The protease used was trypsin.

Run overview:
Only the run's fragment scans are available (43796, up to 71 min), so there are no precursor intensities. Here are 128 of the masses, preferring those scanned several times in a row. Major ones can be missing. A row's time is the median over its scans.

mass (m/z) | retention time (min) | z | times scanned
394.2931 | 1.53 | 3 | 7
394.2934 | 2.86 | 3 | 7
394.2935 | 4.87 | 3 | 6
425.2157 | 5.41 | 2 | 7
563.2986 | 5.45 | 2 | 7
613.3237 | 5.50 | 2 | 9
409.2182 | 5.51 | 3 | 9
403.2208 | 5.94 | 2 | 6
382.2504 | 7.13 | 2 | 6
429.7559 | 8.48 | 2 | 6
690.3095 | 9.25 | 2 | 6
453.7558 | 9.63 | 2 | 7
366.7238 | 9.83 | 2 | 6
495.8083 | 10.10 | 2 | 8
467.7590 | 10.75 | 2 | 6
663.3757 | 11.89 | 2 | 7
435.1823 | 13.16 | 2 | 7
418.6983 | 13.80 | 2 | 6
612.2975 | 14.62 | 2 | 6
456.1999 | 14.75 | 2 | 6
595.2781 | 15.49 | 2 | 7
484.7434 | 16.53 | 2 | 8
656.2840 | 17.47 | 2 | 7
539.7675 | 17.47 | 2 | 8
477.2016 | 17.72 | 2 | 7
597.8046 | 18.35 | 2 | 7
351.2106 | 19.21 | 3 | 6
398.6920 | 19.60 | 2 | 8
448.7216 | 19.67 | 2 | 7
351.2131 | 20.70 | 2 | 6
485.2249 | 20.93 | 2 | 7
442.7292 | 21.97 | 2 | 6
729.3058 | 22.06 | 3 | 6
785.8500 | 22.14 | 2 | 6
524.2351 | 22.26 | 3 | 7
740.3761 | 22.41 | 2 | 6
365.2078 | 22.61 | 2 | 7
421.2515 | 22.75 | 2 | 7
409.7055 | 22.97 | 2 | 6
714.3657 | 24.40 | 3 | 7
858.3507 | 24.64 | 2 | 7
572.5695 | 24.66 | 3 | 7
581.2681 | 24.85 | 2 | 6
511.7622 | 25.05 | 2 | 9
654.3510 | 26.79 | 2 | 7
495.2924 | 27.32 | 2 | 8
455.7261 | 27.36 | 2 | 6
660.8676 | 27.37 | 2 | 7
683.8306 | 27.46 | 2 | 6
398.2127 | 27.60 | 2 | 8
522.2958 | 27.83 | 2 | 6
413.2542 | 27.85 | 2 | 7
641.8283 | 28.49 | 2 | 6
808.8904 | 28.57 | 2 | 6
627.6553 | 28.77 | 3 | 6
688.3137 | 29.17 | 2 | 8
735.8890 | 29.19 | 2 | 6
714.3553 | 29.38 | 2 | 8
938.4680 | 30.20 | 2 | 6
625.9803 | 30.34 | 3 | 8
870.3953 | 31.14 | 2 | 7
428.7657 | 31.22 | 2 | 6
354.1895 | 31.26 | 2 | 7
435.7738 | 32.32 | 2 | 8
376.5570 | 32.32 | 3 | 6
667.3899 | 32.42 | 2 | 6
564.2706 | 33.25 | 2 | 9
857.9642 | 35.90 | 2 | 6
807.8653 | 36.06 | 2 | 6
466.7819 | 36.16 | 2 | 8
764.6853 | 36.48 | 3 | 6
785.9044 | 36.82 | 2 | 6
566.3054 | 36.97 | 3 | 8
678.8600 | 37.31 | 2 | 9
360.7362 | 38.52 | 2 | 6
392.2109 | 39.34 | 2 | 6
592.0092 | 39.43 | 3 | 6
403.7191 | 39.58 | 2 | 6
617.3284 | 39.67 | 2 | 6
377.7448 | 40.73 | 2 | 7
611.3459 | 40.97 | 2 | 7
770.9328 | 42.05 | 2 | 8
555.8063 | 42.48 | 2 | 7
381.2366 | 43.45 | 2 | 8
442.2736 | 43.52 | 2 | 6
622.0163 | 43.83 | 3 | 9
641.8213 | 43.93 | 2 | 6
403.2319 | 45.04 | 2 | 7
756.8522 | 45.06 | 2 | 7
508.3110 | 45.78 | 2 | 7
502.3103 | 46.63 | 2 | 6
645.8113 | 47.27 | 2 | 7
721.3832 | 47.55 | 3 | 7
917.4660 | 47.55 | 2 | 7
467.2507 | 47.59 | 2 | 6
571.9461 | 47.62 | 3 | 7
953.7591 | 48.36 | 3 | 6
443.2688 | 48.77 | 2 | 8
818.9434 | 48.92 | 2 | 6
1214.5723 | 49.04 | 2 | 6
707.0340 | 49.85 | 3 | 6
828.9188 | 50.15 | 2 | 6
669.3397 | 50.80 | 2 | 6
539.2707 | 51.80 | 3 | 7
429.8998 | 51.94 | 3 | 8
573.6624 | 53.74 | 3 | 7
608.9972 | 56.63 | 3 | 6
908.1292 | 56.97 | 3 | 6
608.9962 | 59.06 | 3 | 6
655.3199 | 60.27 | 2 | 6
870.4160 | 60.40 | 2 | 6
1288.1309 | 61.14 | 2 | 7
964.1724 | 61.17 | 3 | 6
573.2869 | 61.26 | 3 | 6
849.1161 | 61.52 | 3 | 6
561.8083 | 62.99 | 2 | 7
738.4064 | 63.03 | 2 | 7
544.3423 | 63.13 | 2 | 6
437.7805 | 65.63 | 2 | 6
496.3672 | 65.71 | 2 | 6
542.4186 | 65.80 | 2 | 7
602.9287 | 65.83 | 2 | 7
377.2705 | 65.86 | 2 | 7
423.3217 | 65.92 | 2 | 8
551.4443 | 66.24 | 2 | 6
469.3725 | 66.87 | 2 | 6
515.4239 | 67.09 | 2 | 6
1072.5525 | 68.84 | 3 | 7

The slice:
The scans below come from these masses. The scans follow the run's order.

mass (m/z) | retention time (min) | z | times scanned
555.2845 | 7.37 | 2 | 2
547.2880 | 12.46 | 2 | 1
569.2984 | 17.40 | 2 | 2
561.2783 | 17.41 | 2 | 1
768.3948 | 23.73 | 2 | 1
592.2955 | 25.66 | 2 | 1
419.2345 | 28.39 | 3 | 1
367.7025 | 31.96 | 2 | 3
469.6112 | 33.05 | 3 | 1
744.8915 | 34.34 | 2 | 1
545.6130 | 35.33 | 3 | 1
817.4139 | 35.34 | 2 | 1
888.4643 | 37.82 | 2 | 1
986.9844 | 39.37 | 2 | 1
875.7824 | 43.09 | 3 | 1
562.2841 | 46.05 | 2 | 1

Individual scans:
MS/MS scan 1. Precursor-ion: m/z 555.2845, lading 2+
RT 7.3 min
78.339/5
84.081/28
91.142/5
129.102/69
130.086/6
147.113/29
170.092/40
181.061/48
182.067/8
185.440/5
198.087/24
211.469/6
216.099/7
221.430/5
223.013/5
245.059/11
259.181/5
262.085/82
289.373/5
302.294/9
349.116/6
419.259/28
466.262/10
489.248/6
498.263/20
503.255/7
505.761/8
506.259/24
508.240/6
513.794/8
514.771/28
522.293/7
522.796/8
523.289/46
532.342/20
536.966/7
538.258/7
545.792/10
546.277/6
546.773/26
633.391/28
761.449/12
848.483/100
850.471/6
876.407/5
Shortlist:
1) NM[+15.9949]SQTISGKK	secure, 99%
What each peak is: 848.483 -> y8; 262.085 -> b2; 129.102 -> y1-H2O; 147.113 -> y1; 419.259 -> y4; 84.081 -> immonium K-NH3; 633.391 -> y6; 546.773 -> p-NH3^2+; 198.087 -> b2-CH4SO; 532.342 -> y5; 498.263 -> y9^2+; 761.449 -> y7; 245.059 -> b2-NH3; 466.262 -> y9-CH4SO^2+; 216.099 -> int SQ; 130.086 -> y1-NH3; 349.116 -> b3; 546.277 -> p-H2O^2+

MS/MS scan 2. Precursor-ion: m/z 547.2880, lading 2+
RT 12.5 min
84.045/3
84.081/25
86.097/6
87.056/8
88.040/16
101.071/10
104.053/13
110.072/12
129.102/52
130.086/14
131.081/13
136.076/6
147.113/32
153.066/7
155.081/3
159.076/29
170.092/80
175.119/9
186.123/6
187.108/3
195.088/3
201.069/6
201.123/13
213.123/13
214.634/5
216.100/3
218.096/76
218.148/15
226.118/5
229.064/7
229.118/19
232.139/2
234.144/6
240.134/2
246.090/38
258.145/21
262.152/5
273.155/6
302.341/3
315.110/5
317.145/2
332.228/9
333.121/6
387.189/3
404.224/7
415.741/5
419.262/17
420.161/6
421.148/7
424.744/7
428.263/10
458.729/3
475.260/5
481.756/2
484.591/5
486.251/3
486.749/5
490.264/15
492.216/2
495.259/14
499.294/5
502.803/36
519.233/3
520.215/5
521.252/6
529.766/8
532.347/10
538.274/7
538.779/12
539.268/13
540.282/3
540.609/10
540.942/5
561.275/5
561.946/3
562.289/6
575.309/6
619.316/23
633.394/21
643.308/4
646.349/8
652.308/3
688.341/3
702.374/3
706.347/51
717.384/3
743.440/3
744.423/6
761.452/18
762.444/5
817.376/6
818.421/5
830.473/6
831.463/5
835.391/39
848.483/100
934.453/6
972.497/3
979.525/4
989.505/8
Against scan 1, the neutral mass is about 15.99 Da lighter. The peaks in common include scan 1's y1, y4, y5, y6, y7 and y8. Moved by the same mass, divided by the ion's charge: that scan's b2 to 246.090, b3 to 333.121, y9^2+ to 490.264.
Shortlist:
1) NMSQTISGKK	secure, 99%
What each peak is: 848.483 -> y8; 218.096 -> a2; 129.102 -> y1-H2O; 246.090 -> b2; 147.113 -> y1; 84.081 -> immonium K-NH3; 633.394 -> y6; 761.452 -> y7; 419.262 -> y4; 490.264 -> y9^2+; 130.086 -> y1-NH3; 104.053 -> immonium M; 538.779 -> p-NH3^2+; 532.347 -> y5; 101.071 -> immonium Q; 332.228 -> y3; 87.056 -> a1; 229.064 -> b2-NH3; 424.744 -> y8^2+; 333.121 -> b3; 744.423 -> y7-NH3; 830.473 -> y8-H2O; 86.097 -> immonium L/I; 273.155 -> int SGK; 831.463 -> y8-NH3; 315.110 -> b3-H2O; 415.741 -> y8-H2O^2+; 979.525 -> y9; 743.440 -> y7-H2O; 84.045 -> immonium Q-NH3; 481.756 -> y9-NH3^2+; 317.145 -> int SQT
Likely interfering peptide: SAVESGSAAASR, 2+, precursor 546.77. Ions: 159.076 -> b2; 175.119 -> y1; 258.145 -> b3; 262.152 -> y2; 387.189 -> b4; 404.224 -> y4; 475.260 -> y5; 619.316 -> y7; 706.347 -> y8; 835.391 -> y9; 934.453 -> y10

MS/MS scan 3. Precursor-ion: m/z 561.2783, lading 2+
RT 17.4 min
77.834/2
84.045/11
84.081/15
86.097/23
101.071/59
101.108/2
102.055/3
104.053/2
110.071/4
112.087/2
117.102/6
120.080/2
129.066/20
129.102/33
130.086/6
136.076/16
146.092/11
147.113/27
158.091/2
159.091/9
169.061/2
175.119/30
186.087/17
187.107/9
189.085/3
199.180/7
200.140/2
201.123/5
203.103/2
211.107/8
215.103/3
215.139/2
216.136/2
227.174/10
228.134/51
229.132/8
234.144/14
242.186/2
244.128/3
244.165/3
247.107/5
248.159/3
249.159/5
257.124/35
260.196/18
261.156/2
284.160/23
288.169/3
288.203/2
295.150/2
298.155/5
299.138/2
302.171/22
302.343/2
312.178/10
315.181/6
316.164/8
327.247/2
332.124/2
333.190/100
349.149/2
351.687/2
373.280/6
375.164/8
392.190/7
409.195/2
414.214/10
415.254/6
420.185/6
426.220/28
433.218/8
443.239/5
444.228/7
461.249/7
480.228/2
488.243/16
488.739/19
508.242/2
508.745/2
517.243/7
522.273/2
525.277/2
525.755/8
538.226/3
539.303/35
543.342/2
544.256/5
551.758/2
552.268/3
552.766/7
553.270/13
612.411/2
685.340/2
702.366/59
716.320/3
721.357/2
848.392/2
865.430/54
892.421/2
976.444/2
Shortlist:
1) AGQYYINHR	secure, 99%
What each peak is: 101.071 -> a2; 702.366 -> y5; 865.430 -> y6; 228.134 -> int IN; 257.124 -> b3; 539.303 -> y4; 175.119 -> y1; 426.220 -> y3; 86.097 -> immonium L/I; 129.066 -> b2; 488.739 -> y7-NH3^2+; 186.087 -> int GQ; 136.076 -> immonium Y; 84.045 -> immonium Q-NH3; 312.178 -> y2; 229.132 -> a3; 525.755 -> y8^2+; 433.218 -> y6^2+; 517.243 -> y8-NH3^2+; 392.190 -> a4; 552.766 -> p-NH3^2+; 420.185 -> b4; 110.071 -> immonium H; 552.268 -> p-H2O^2+; 158.091 -> y1-NH3; 295.150 -> y2-NH3; 522.273 -> y4-NH3; 351.687 -> y5^2+; 112.087 -> immonium R-NH3; 349.149 -> int GQY; 685.340 -> y5-NH3; 200.140 -> int IN-CO; 409.195 -> y3-NH3

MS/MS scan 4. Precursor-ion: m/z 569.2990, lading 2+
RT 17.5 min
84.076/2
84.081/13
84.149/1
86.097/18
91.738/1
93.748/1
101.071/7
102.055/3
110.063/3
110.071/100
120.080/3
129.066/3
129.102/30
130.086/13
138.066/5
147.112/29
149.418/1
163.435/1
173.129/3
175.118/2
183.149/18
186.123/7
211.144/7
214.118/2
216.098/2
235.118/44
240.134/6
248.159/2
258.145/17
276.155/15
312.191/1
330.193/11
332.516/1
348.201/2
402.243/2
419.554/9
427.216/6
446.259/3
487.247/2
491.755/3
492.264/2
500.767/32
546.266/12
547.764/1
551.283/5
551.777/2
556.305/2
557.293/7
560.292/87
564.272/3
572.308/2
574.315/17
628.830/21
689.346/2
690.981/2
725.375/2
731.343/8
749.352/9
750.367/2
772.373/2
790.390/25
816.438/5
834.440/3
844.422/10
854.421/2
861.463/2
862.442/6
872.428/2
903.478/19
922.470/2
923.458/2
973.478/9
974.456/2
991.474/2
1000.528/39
Shortlist:
1) HPLTDQGIEK	secure, 99%
What each peak is: 110.071 -> immonium H; 560.292 -> p-H2O^2+; 235.118 -> b2; 1000.528 -> y9; 500.767 -> y9^2+; 129.102 -> y1-H2O; 147.112 -> y1; 790.390 -> y7; 903.478 -> y8; 183.149 -> int PL-CO; 86.097 -> immonium L/I; 574.315 -> y5; 258.145 -> y2-H2O; 276.155 -> y2; 130.086 -> y1-NH3; 84.081 -> immonium K-NH3; 546.266 -> b5-H2O; 330.193 -> b3-H2O; 844.422 -> b8-H2O; 973.478 -> b9-H2O; 749.352 -> b7; 731.343 -> b7-H2O; 557.293 -> y5-NH3; 211.144 -> int PL; 101.071 -> immonium Q; 862.442 -> b8; 427.216 -> int PLTD; 102.055 -> immonium E; 446.259 -> y4; 491.755 -> y9-H2O^2+; 564.272 -> b5; 834.440 -> a8; 689.346 -> y6; 556.305 -> y5-H2O; 991.474 -> b9; 348.201 -> b3; 974.456 -> b9-NH3; 772.373 -> y7-H2O; 312.191 -> int PLT

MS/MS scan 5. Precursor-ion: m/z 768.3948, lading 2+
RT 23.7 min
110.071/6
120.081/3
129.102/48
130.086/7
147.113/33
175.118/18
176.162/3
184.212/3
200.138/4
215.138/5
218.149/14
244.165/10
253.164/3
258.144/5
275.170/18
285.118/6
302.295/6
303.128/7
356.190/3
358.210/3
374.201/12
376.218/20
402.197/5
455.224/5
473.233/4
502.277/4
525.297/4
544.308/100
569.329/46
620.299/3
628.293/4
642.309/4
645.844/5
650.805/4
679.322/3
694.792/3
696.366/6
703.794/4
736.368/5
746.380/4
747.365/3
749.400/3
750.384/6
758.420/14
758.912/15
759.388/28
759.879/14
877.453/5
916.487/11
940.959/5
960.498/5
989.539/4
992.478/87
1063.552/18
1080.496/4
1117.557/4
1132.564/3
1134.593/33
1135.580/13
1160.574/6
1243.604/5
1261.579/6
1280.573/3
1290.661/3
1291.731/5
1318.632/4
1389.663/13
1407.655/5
Shortlist: not identified

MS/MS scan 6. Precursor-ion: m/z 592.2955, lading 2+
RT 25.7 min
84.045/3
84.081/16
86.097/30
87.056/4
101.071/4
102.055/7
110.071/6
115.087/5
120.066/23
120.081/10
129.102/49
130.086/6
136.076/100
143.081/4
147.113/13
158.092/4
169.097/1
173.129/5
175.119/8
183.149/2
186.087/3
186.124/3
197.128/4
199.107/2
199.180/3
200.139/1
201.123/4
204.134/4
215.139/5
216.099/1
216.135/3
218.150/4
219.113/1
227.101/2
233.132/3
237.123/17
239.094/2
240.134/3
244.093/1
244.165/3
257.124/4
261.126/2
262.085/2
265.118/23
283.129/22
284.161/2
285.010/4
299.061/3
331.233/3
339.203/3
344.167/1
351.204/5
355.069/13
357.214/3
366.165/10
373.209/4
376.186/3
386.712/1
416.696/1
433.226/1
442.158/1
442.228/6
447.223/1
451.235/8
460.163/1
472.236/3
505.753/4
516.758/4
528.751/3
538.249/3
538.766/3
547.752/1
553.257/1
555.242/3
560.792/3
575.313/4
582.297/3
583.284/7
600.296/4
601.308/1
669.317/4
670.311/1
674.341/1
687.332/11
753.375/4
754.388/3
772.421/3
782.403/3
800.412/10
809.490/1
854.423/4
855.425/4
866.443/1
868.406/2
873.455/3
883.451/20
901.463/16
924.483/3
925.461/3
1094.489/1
Shortlist: no confident match

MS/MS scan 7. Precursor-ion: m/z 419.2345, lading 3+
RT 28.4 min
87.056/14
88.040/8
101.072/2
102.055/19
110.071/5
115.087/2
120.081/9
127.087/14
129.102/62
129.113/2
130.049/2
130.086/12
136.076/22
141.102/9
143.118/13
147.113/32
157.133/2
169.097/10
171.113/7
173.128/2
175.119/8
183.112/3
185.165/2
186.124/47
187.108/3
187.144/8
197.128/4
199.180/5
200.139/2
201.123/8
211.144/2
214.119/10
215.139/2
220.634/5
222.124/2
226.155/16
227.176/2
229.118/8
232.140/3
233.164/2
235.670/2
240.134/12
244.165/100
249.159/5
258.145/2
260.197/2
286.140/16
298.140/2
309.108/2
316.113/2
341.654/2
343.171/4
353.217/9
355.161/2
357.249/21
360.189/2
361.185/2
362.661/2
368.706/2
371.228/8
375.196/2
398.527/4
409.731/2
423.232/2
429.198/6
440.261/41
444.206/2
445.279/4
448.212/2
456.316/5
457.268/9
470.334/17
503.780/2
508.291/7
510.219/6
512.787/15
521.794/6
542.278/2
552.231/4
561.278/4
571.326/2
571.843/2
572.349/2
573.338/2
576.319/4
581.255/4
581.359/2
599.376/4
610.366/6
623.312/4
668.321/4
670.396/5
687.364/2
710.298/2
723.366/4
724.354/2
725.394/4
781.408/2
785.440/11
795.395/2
Shortlist:
1) NVEKDAELLPK	secure, 99%
What each peak is: 244.165 -> y2; 129.102 -> y1-H2O; 186.124 -> a2; 147.113 -> y1; 357.249 -> y3; 102.055 -> immonium E; 470.334 -> y4; 226.155 -> y2-H2O; 512.787 -> y9-H2O^2+; 87.056 -> a1; 130.086 -> y1-NH3; 785.440 -> y7; 214.119 -> b2; 457.268 -> y8^2+; 88.040 -> immonium D; 521.794 -> y9^2+; 429.198 -> int DAEL; 599.376 -> y5; 316.113 -> int DAE; 571.326 -> y10^2+; 444.206 -> int EKDA; 235.670 -> y4^2+

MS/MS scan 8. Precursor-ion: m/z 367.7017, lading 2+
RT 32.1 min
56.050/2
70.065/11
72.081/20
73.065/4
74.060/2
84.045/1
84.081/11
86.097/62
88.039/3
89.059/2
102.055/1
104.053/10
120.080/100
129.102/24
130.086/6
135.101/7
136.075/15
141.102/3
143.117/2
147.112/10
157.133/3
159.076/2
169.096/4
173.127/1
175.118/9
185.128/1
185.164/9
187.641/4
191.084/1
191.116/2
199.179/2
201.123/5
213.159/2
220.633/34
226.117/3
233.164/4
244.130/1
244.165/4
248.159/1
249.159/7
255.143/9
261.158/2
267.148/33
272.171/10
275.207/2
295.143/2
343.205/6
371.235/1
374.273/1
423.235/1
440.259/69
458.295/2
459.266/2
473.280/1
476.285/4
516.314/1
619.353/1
Shortlist: no confident match

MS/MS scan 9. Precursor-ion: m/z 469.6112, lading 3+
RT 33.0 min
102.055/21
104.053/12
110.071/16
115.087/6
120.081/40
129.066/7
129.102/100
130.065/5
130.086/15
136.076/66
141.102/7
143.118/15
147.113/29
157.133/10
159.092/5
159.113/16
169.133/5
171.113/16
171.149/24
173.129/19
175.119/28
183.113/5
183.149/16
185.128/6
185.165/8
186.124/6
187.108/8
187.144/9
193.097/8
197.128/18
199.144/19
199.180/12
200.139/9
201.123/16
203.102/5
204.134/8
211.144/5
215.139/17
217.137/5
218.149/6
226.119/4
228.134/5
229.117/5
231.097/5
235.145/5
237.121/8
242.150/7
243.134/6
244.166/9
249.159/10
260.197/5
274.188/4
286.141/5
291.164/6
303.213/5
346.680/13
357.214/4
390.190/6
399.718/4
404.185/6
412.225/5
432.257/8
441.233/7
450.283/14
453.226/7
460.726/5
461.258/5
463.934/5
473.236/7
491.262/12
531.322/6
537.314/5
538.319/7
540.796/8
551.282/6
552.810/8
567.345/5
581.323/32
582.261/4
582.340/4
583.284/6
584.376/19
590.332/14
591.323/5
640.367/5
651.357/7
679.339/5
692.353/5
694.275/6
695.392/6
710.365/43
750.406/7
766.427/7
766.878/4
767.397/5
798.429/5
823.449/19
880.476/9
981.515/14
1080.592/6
Shortlist:
1) KVVVTGIEMFRK	secure, 99%
What each peak is: 129.102 -> y1-H2O; 710.365 -> y5; 120.081 -> immonium F; 581.323 -> y4; 147.113 -> y1; 102.055 -> immonium E; 584.376 -> b6; 823.449 -> y6; 130.086 -> y1-NH3; 450.283 -> y3; 981.515 -> y8; 590.332 -> y10^2+; 346.680 -> y5-H2O^2+; 491.262 -> y8^2+; 104.053 -> immonium M; 880.476 -> y7; 540.796 -> y9^2+; 552.810 -> b10^2+; 1080.592 -> y9; 291.164 -> y4^2+; 211.144 -> b2-NH3; 463.934 -> p-NH3^3+; 412.225 -> y6^2+; 567.345 -> b6-NH3; 303.213 -> y2; 692.353 -> y5-H2O; 357.214 -> int VVTG

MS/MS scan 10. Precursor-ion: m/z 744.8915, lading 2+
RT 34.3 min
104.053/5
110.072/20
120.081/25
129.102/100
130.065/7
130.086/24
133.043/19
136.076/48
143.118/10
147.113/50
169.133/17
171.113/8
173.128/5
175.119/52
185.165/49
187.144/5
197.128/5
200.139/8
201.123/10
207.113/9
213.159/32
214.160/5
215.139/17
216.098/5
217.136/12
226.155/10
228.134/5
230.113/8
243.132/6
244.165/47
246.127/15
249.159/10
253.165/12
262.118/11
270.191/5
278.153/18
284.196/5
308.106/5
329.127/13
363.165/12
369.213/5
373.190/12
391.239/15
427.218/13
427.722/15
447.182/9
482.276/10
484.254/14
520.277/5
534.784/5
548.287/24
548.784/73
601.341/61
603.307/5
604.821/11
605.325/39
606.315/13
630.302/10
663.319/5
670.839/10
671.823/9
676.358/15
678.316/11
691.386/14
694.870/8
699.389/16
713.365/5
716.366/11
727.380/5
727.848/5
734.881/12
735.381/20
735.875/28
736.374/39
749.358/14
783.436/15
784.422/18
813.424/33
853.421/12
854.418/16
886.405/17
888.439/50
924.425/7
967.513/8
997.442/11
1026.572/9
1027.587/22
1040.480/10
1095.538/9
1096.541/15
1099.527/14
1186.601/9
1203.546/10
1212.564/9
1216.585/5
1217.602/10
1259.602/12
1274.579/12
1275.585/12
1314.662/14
Shortlist:
1) IVC[+57.0215]FRPDLNAQR	secure, 99%
What each peak is: 601.341 -> y5; 175.119 -> y1; 888.439 -> b7; 185.165 -> a2; 736.374 -> p-NH3^2+; 813.424 -> y7; 213.159 -> b2; 120.081 -> immonium F; 133.043 -> immonium C(cam); 676.358 -> b5; 1314.662 -> b11; 1259.602 -> y10-NH3; 373.190 -> b3; 716.366 -> y6; 630.302 -> y10-NH3^2+; 1186.601 -> b10; 214.160 -> b2 isotope
Likely interfering peptide: FNTLQHAGDDLMK, 2+, precursor 745.36. Ions: 147.113 -> y1; 262.118 -> b2; 278.153 -> y2; 363.165 -> b3; 391.239 -> y3; 678.316 -> y6; 886.405 -> y8; 1212.564 -> b11

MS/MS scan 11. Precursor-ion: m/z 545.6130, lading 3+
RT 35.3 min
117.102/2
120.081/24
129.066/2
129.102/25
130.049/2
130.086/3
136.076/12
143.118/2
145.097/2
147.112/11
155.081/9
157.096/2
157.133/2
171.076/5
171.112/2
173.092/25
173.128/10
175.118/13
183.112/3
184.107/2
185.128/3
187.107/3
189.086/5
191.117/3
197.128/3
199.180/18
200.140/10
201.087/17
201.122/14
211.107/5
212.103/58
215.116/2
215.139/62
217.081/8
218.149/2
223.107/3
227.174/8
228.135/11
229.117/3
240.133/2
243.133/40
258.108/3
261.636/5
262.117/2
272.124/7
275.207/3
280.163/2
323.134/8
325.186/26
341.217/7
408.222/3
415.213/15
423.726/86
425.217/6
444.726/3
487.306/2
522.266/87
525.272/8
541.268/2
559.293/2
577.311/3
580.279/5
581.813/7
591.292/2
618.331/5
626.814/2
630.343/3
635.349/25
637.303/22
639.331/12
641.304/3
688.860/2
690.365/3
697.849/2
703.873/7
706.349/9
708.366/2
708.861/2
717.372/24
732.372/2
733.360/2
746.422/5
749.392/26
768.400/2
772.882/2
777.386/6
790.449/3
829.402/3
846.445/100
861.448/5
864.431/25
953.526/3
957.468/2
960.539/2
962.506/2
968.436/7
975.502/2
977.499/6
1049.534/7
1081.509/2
Shortlist:
1) AEGVDLSTDKMALQR selected as M+1	probable, 90%
What each peak is: 173.092 -> a2; 717.372 -> y13^2+; 201.087 -> b2; 175.118 -> y1; 639.331 -> y11^2+; 525.272 -> y9^2+; 581.813 -> y10^2+; 1049.534 -> y9; 861.448 -> y7; 746.422 -> y6; 618.331 -> y5; 258.108 -> b3; 708.861 -> y13-NH3^2+; 688.860 -> y12^2+; 962.506 -> y8; 772.882 -> y14-H2O^2+; 708.366 -> y13-H2O^2+

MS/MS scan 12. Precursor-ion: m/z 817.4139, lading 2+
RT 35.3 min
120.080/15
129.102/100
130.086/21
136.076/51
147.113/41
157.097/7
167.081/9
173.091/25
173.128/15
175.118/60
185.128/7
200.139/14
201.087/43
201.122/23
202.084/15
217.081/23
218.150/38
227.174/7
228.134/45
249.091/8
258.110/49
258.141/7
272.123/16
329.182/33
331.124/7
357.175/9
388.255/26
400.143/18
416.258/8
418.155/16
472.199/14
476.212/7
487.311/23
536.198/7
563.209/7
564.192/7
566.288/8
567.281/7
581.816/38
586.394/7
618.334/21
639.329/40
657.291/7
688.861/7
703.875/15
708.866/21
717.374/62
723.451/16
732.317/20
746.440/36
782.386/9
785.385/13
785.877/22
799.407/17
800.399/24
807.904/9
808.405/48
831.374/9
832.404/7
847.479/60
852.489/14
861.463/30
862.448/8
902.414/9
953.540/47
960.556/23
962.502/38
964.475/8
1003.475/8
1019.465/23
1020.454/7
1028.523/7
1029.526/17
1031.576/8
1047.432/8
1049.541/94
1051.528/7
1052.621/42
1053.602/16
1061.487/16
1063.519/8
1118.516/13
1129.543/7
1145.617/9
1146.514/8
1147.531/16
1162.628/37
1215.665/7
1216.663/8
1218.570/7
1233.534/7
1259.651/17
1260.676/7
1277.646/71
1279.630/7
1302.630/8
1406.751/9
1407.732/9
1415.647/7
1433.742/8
Shortlist:
1) AEGVDLSTDKMALQR	secure, 99%
What each peak is: 1049.541 -> y9; 1277.646 -> y11; 717.374 -> y13^2+; 175.118 -> y1; 258.110 -> b3; 808.405 -> p-H2O^2+; 201.087 -> b2; 639.329 -> y11^2+; 962.502 -> y8; 581.816 -> y10^2+; 1162.628 -> y10; 746.440 -> y6; 329.182 -> a4; 861.463 -> y7; 173.091 -> a2; 708.866 -> y13-NH3^2+; 618.334 -> y5; 1259.651 -> y11-H2O; 272.123 -> int GVD; 1147.531 -> b11; 472.199 -> b5; 1145.617 -> y10-NH3; 357.175 -> b4; 1433.742 -> y13; 416.258 -> y3; 1218.570 -> b12; 688.861 -> y12^2+; 567.281 -> b6-H2O

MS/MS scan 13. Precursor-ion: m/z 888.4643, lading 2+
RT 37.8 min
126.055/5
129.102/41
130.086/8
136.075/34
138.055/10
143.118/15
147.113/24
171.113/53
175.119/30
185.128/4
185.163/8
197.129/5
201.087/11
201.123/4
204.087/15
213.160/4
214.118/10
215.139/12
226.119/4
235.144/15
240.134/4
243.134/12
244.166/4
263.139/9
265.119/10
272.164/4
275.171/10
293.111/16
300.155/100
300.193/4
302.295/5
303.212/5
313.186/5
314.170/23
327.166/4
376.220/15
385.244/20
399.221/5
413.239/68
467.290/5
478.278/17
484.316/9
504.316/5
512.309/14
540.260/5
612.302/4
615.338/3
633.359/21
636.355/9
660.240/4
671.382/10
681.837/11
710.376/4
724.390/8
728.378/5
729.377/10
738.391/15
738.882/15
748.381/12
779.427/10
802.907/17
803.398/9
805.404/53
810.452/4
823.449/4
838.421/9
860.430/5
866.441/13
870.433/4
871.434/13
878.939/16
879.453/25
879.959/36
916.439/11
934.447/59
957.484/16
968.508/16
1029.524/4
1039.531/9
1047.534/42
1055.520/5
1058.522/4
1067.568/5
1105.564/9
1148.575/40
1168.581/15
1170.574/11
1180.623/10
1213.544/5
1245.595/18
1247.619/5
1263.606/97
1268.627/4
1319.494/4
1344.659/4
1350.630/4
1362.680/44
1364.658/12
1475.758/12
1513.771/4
Shortlist:
1) VAELVDTLEGDEKTGAK selected as M+1	secure, 99%
What each peak is: 300.155 -> b3; 1263.606 -> y12; 413.239 -> b4; 934.447 -> y9; 805.404 -> y8; 171.113 -> b2; 1362.680 -> y13; 1047.534 -> y10; 129.102 -> y1-H2O; 1148.575 -> y11; 879.959 -> p-NH3^2+ isotope; 879.453 -> p-NH3^2+; 147.113 -> y1; 314.170 -> int AEL; 633.359 -> y6; 385.244 -> a4; 1245.595 -> y12-H2O; 802.907 -> y15^2+; 878.939 -> p-H2O^2+; 376.220 -> y4; 738.391 -> y14^2+; 143.118 -> a2; 512.309 -> b5; 748.381 -> y7; 215.139 -> int TL; 243.134 -> int EL; 1475.758 -> y14; 681.837 -> y13^2+; 201.087 -> int AE; 916.439 -> y9-H2O; 729.377 -> y14-H2O^2+; 275.171 -> y3; 838.421 -> y16^2+; 484.316 -> a5; 130.086 -> y1-NH3; 185.163 -> int LV-CO; 728.378 -> b7; 197.129 -> int TL-H2O; 504.316 -> y5; 1344.659 -> y13-H2O; 201.123 -> y2-NH3; 823.449 -> b8-H2O; 1029.524 -> y10-H2O; 710.376 -> b7-H2O; 213.160 -> int LV; 272.164 -> a3; 615.338 -> y6-H2O

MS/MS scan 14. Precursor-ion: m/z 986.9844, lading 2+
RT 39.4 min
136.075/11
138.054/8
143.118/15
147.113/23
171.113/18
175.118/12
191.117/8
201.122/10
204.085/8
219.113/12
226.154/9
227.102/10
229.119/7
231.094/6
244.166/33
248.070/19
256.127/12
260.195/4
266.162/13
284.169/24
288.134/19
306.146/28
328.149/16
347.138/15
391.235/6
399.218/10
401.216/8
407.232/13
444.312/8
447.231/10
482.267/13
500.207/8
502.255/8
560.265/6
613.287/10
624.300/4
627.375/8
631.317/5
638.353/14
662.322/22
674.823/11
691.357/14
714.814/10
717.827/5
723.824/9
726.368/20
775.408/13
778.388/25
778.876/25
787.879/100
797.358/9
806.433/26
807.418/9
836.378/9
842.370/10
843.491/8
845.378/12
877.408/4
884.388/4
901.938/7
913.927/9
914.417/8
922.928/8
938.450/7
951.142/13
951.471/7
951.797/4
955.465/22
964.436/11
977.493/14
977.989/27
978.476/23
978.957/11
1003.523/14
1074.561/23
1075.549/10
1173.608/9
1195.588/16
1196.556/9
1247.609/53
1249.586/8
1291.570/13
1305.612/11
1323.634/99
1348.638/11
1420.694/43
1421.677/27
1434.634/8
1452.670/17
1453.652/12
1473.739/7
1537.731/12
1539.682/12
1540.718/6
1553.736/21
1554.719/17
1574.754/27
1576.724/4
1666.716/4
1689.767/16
Shortlist:
1) GLLDPETPKEDSPFYHK	secure, 99%
What each peak is: 787.879 -> y13^2+; 1247.609 -> y10; 1574.754 -> y13; 977.989 -> p-H2O^2+; 778.388 -> y6; 778.876 -> y13-H2O^2+; 284.169 -> y2; 978.476 -> p-NH3^2+; 147.113 -> y1; 726.368 -> b7; 171.113 -> b2; 328.149 -> int PET; 1689.767 -> b15; 1195.588 -> b11; 143.118 -> a2; 691.357 -> y5; 266.162 -> y2-H2O; 845.378 -> y14^2+; 136.075 -> immonium Y; 674.823 -> y11^2+; 1348.638 -> y11; 399.218 -> b4; 447.231 -> y3; 836.378 -> y14-H2O^2+; 913.927 -> b16^2+; 901.938 -> y15^2+; 624.300 -> y10^2+

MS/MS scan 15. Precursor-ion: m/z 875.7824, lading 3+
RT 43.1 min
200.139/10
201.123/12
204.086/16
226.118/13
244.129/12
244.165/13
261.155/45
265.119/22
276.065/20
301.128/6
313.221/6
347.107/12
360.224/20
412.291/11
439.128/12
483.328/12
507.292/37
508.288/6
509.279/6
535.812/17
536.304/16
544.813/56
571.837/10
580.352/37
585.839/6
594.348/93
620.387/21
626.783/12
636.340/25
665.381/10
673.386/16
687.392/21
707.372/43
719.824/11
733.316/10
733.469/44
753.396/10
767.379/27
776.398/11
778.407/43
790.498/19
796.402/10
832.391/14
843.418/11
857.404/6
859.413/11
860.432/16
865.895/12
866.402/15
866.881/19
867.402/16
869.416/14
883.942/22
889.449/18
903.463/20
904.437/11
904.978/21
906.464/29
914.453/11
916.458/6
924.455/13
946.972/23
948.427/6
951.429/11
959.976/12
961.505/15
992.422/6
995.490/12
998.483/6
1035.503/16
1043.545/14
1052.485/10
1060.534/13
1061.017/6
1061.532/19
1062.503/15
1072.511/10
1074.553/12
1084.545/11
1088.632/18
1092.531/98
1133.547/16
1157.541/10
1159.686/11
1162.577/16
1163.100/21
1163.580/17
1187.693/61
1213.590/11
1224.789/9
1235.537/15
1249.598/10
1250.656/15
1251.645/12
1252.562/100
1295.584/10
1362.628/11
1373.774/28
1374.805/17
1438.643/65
Shortlist:
1) KAIVAHIGPSNVWC[+57.0215]GEQAAEFVNK	secure, 99%
What each peak is: 1252.562 -> y11; 1092.531 -> y10; 594.348 -> b12^2+; 1438.643 -> y12; 1187.693 -> b12; 544.813 -> b11^2+; 261.155 -> y2; 733.469 -> b7; 707.372 -> y6; 778.407 -> y7; 507.292 -> y4; 906.464 -> y8; 1373.774 -> b13; 636.340 -> y5; 687.392 -> b13^2+; 620.387 -> b6; 360.224 -> y3; 790.498 -> b8; 1088.632 -> b11; 889.449 -> y8-NH3; 535.812 -> b11-H2O^2+; 536.304 -> b11-NH3^2+; 1133.547 -> b21^2+; 860.432 -> b16^2+; 1035.503 -> y9; 1235.537 -> y11-NH3; 924.455 -> b17^2+; 959.976 -> b18^2+; 995.490 -> b19^2+; 483.328 -> b5; 626.783 -> y11^2+; 244.129 -> y2-NH3; 1213.590 -> y22^2+; 412.291 -> b4; 1159.686 -> a12; 719.824 -> y12^2+; 200.139 -> b2; 313.221 -> b3; 585.839 -> b12-NH3^2+

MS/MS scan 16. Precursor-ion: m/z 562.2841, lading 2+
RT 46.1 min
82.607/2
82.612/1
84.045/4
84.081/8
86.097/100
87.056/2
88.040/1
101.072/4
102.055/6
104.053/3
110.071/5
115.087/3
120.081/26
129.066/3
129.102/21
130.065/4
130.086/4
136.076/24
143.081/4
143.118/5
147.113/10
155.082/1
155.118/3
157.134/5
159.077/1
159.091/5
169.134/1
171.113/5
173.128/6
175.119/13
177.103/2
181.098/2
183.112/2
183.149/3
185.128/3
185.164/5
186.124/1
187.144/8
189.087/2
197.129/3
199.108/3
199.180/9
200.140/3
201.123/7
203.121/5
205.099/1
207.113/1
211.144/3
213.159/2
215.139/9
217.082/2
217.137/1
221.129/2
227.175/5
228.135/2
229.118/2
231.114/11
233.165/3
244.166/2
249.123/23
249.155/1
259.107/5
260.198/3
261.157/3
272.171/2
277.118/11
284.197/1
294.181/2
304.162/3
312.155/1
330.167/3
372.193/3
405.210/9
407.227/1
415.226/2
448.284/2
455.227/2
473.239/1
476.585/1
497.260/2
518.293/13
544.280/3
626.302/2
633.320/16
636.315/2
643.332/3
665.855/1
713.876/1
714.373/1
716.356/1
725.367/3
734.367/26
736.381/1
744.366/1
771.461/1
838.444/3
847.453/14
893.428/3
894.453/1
Shortlist:
1) EFLTDITER	secure, 99%
What each peak is: 86.097 -> immonium L/I; 734.367 -> y6; 120.081 -> immonium F; 249.123 -> a2; 633.320 -> y5; 847.453 -> y7; 175.119 -> y1; 518.293 -> y4; 277.118 -> b2; 405.210 -> y3; 215.139 -> int LT; 187.144 -> int LT-CO; 201.123 -> int DI-CO; 102.055 -> a1; 259.107 -> b2-H2O; 84.045 -> immonium E-H2O; 233.165 -> int FL-CO; 197.129 -> int LT-H2O; 304.162 -> y2; 330.167 -> int LTD; 372.193 -> b3-H2O; 261.157 -> int FL; 415.226 -> y7-H2O^2+; 217.082 -> int TD; 229.118 -> int DI; 189.087 -> int TD-CO; 312.155 -> int LTD-H2O; 716.356 -> y6-H2O; 473.239 -> b4-H2O; 88.040 -> immonium D

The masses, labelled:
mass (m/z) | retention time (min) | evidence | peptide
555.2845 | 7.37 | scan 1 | NM[+15.9949]SQTISGKK
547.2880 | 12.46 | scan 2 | NMSQTISGKK
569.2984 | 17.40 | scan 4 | HPLTDQGIEK
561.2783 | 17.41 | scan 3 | AGQYYINHR
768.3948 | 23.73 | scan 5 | unknown
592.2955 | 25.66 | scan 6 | unknown
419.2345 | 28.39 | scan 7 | NVEKDAELLPK
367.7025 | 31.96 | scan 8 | unknown
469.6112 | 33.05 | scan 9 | KVVVTGIEMFRK
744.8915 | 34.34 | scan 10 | IVC[+57.0215]FRPDLNAQR
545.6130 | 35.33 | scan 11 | AEGVDLSTDKMALQR selected as M+1
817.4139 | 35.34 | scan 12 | AEGVDLSTDKMALQR
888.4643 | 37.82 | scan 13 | VAELVDTLEGDEKTGAK selected as M+1
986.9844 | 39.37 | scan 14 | GLLDPETPKEDSPFYHK
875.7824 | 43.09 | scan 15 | KAIVAHIGPSNVWC[+57.0215]GEQAAEFVNK
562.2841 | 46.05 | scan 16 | EFLTDITER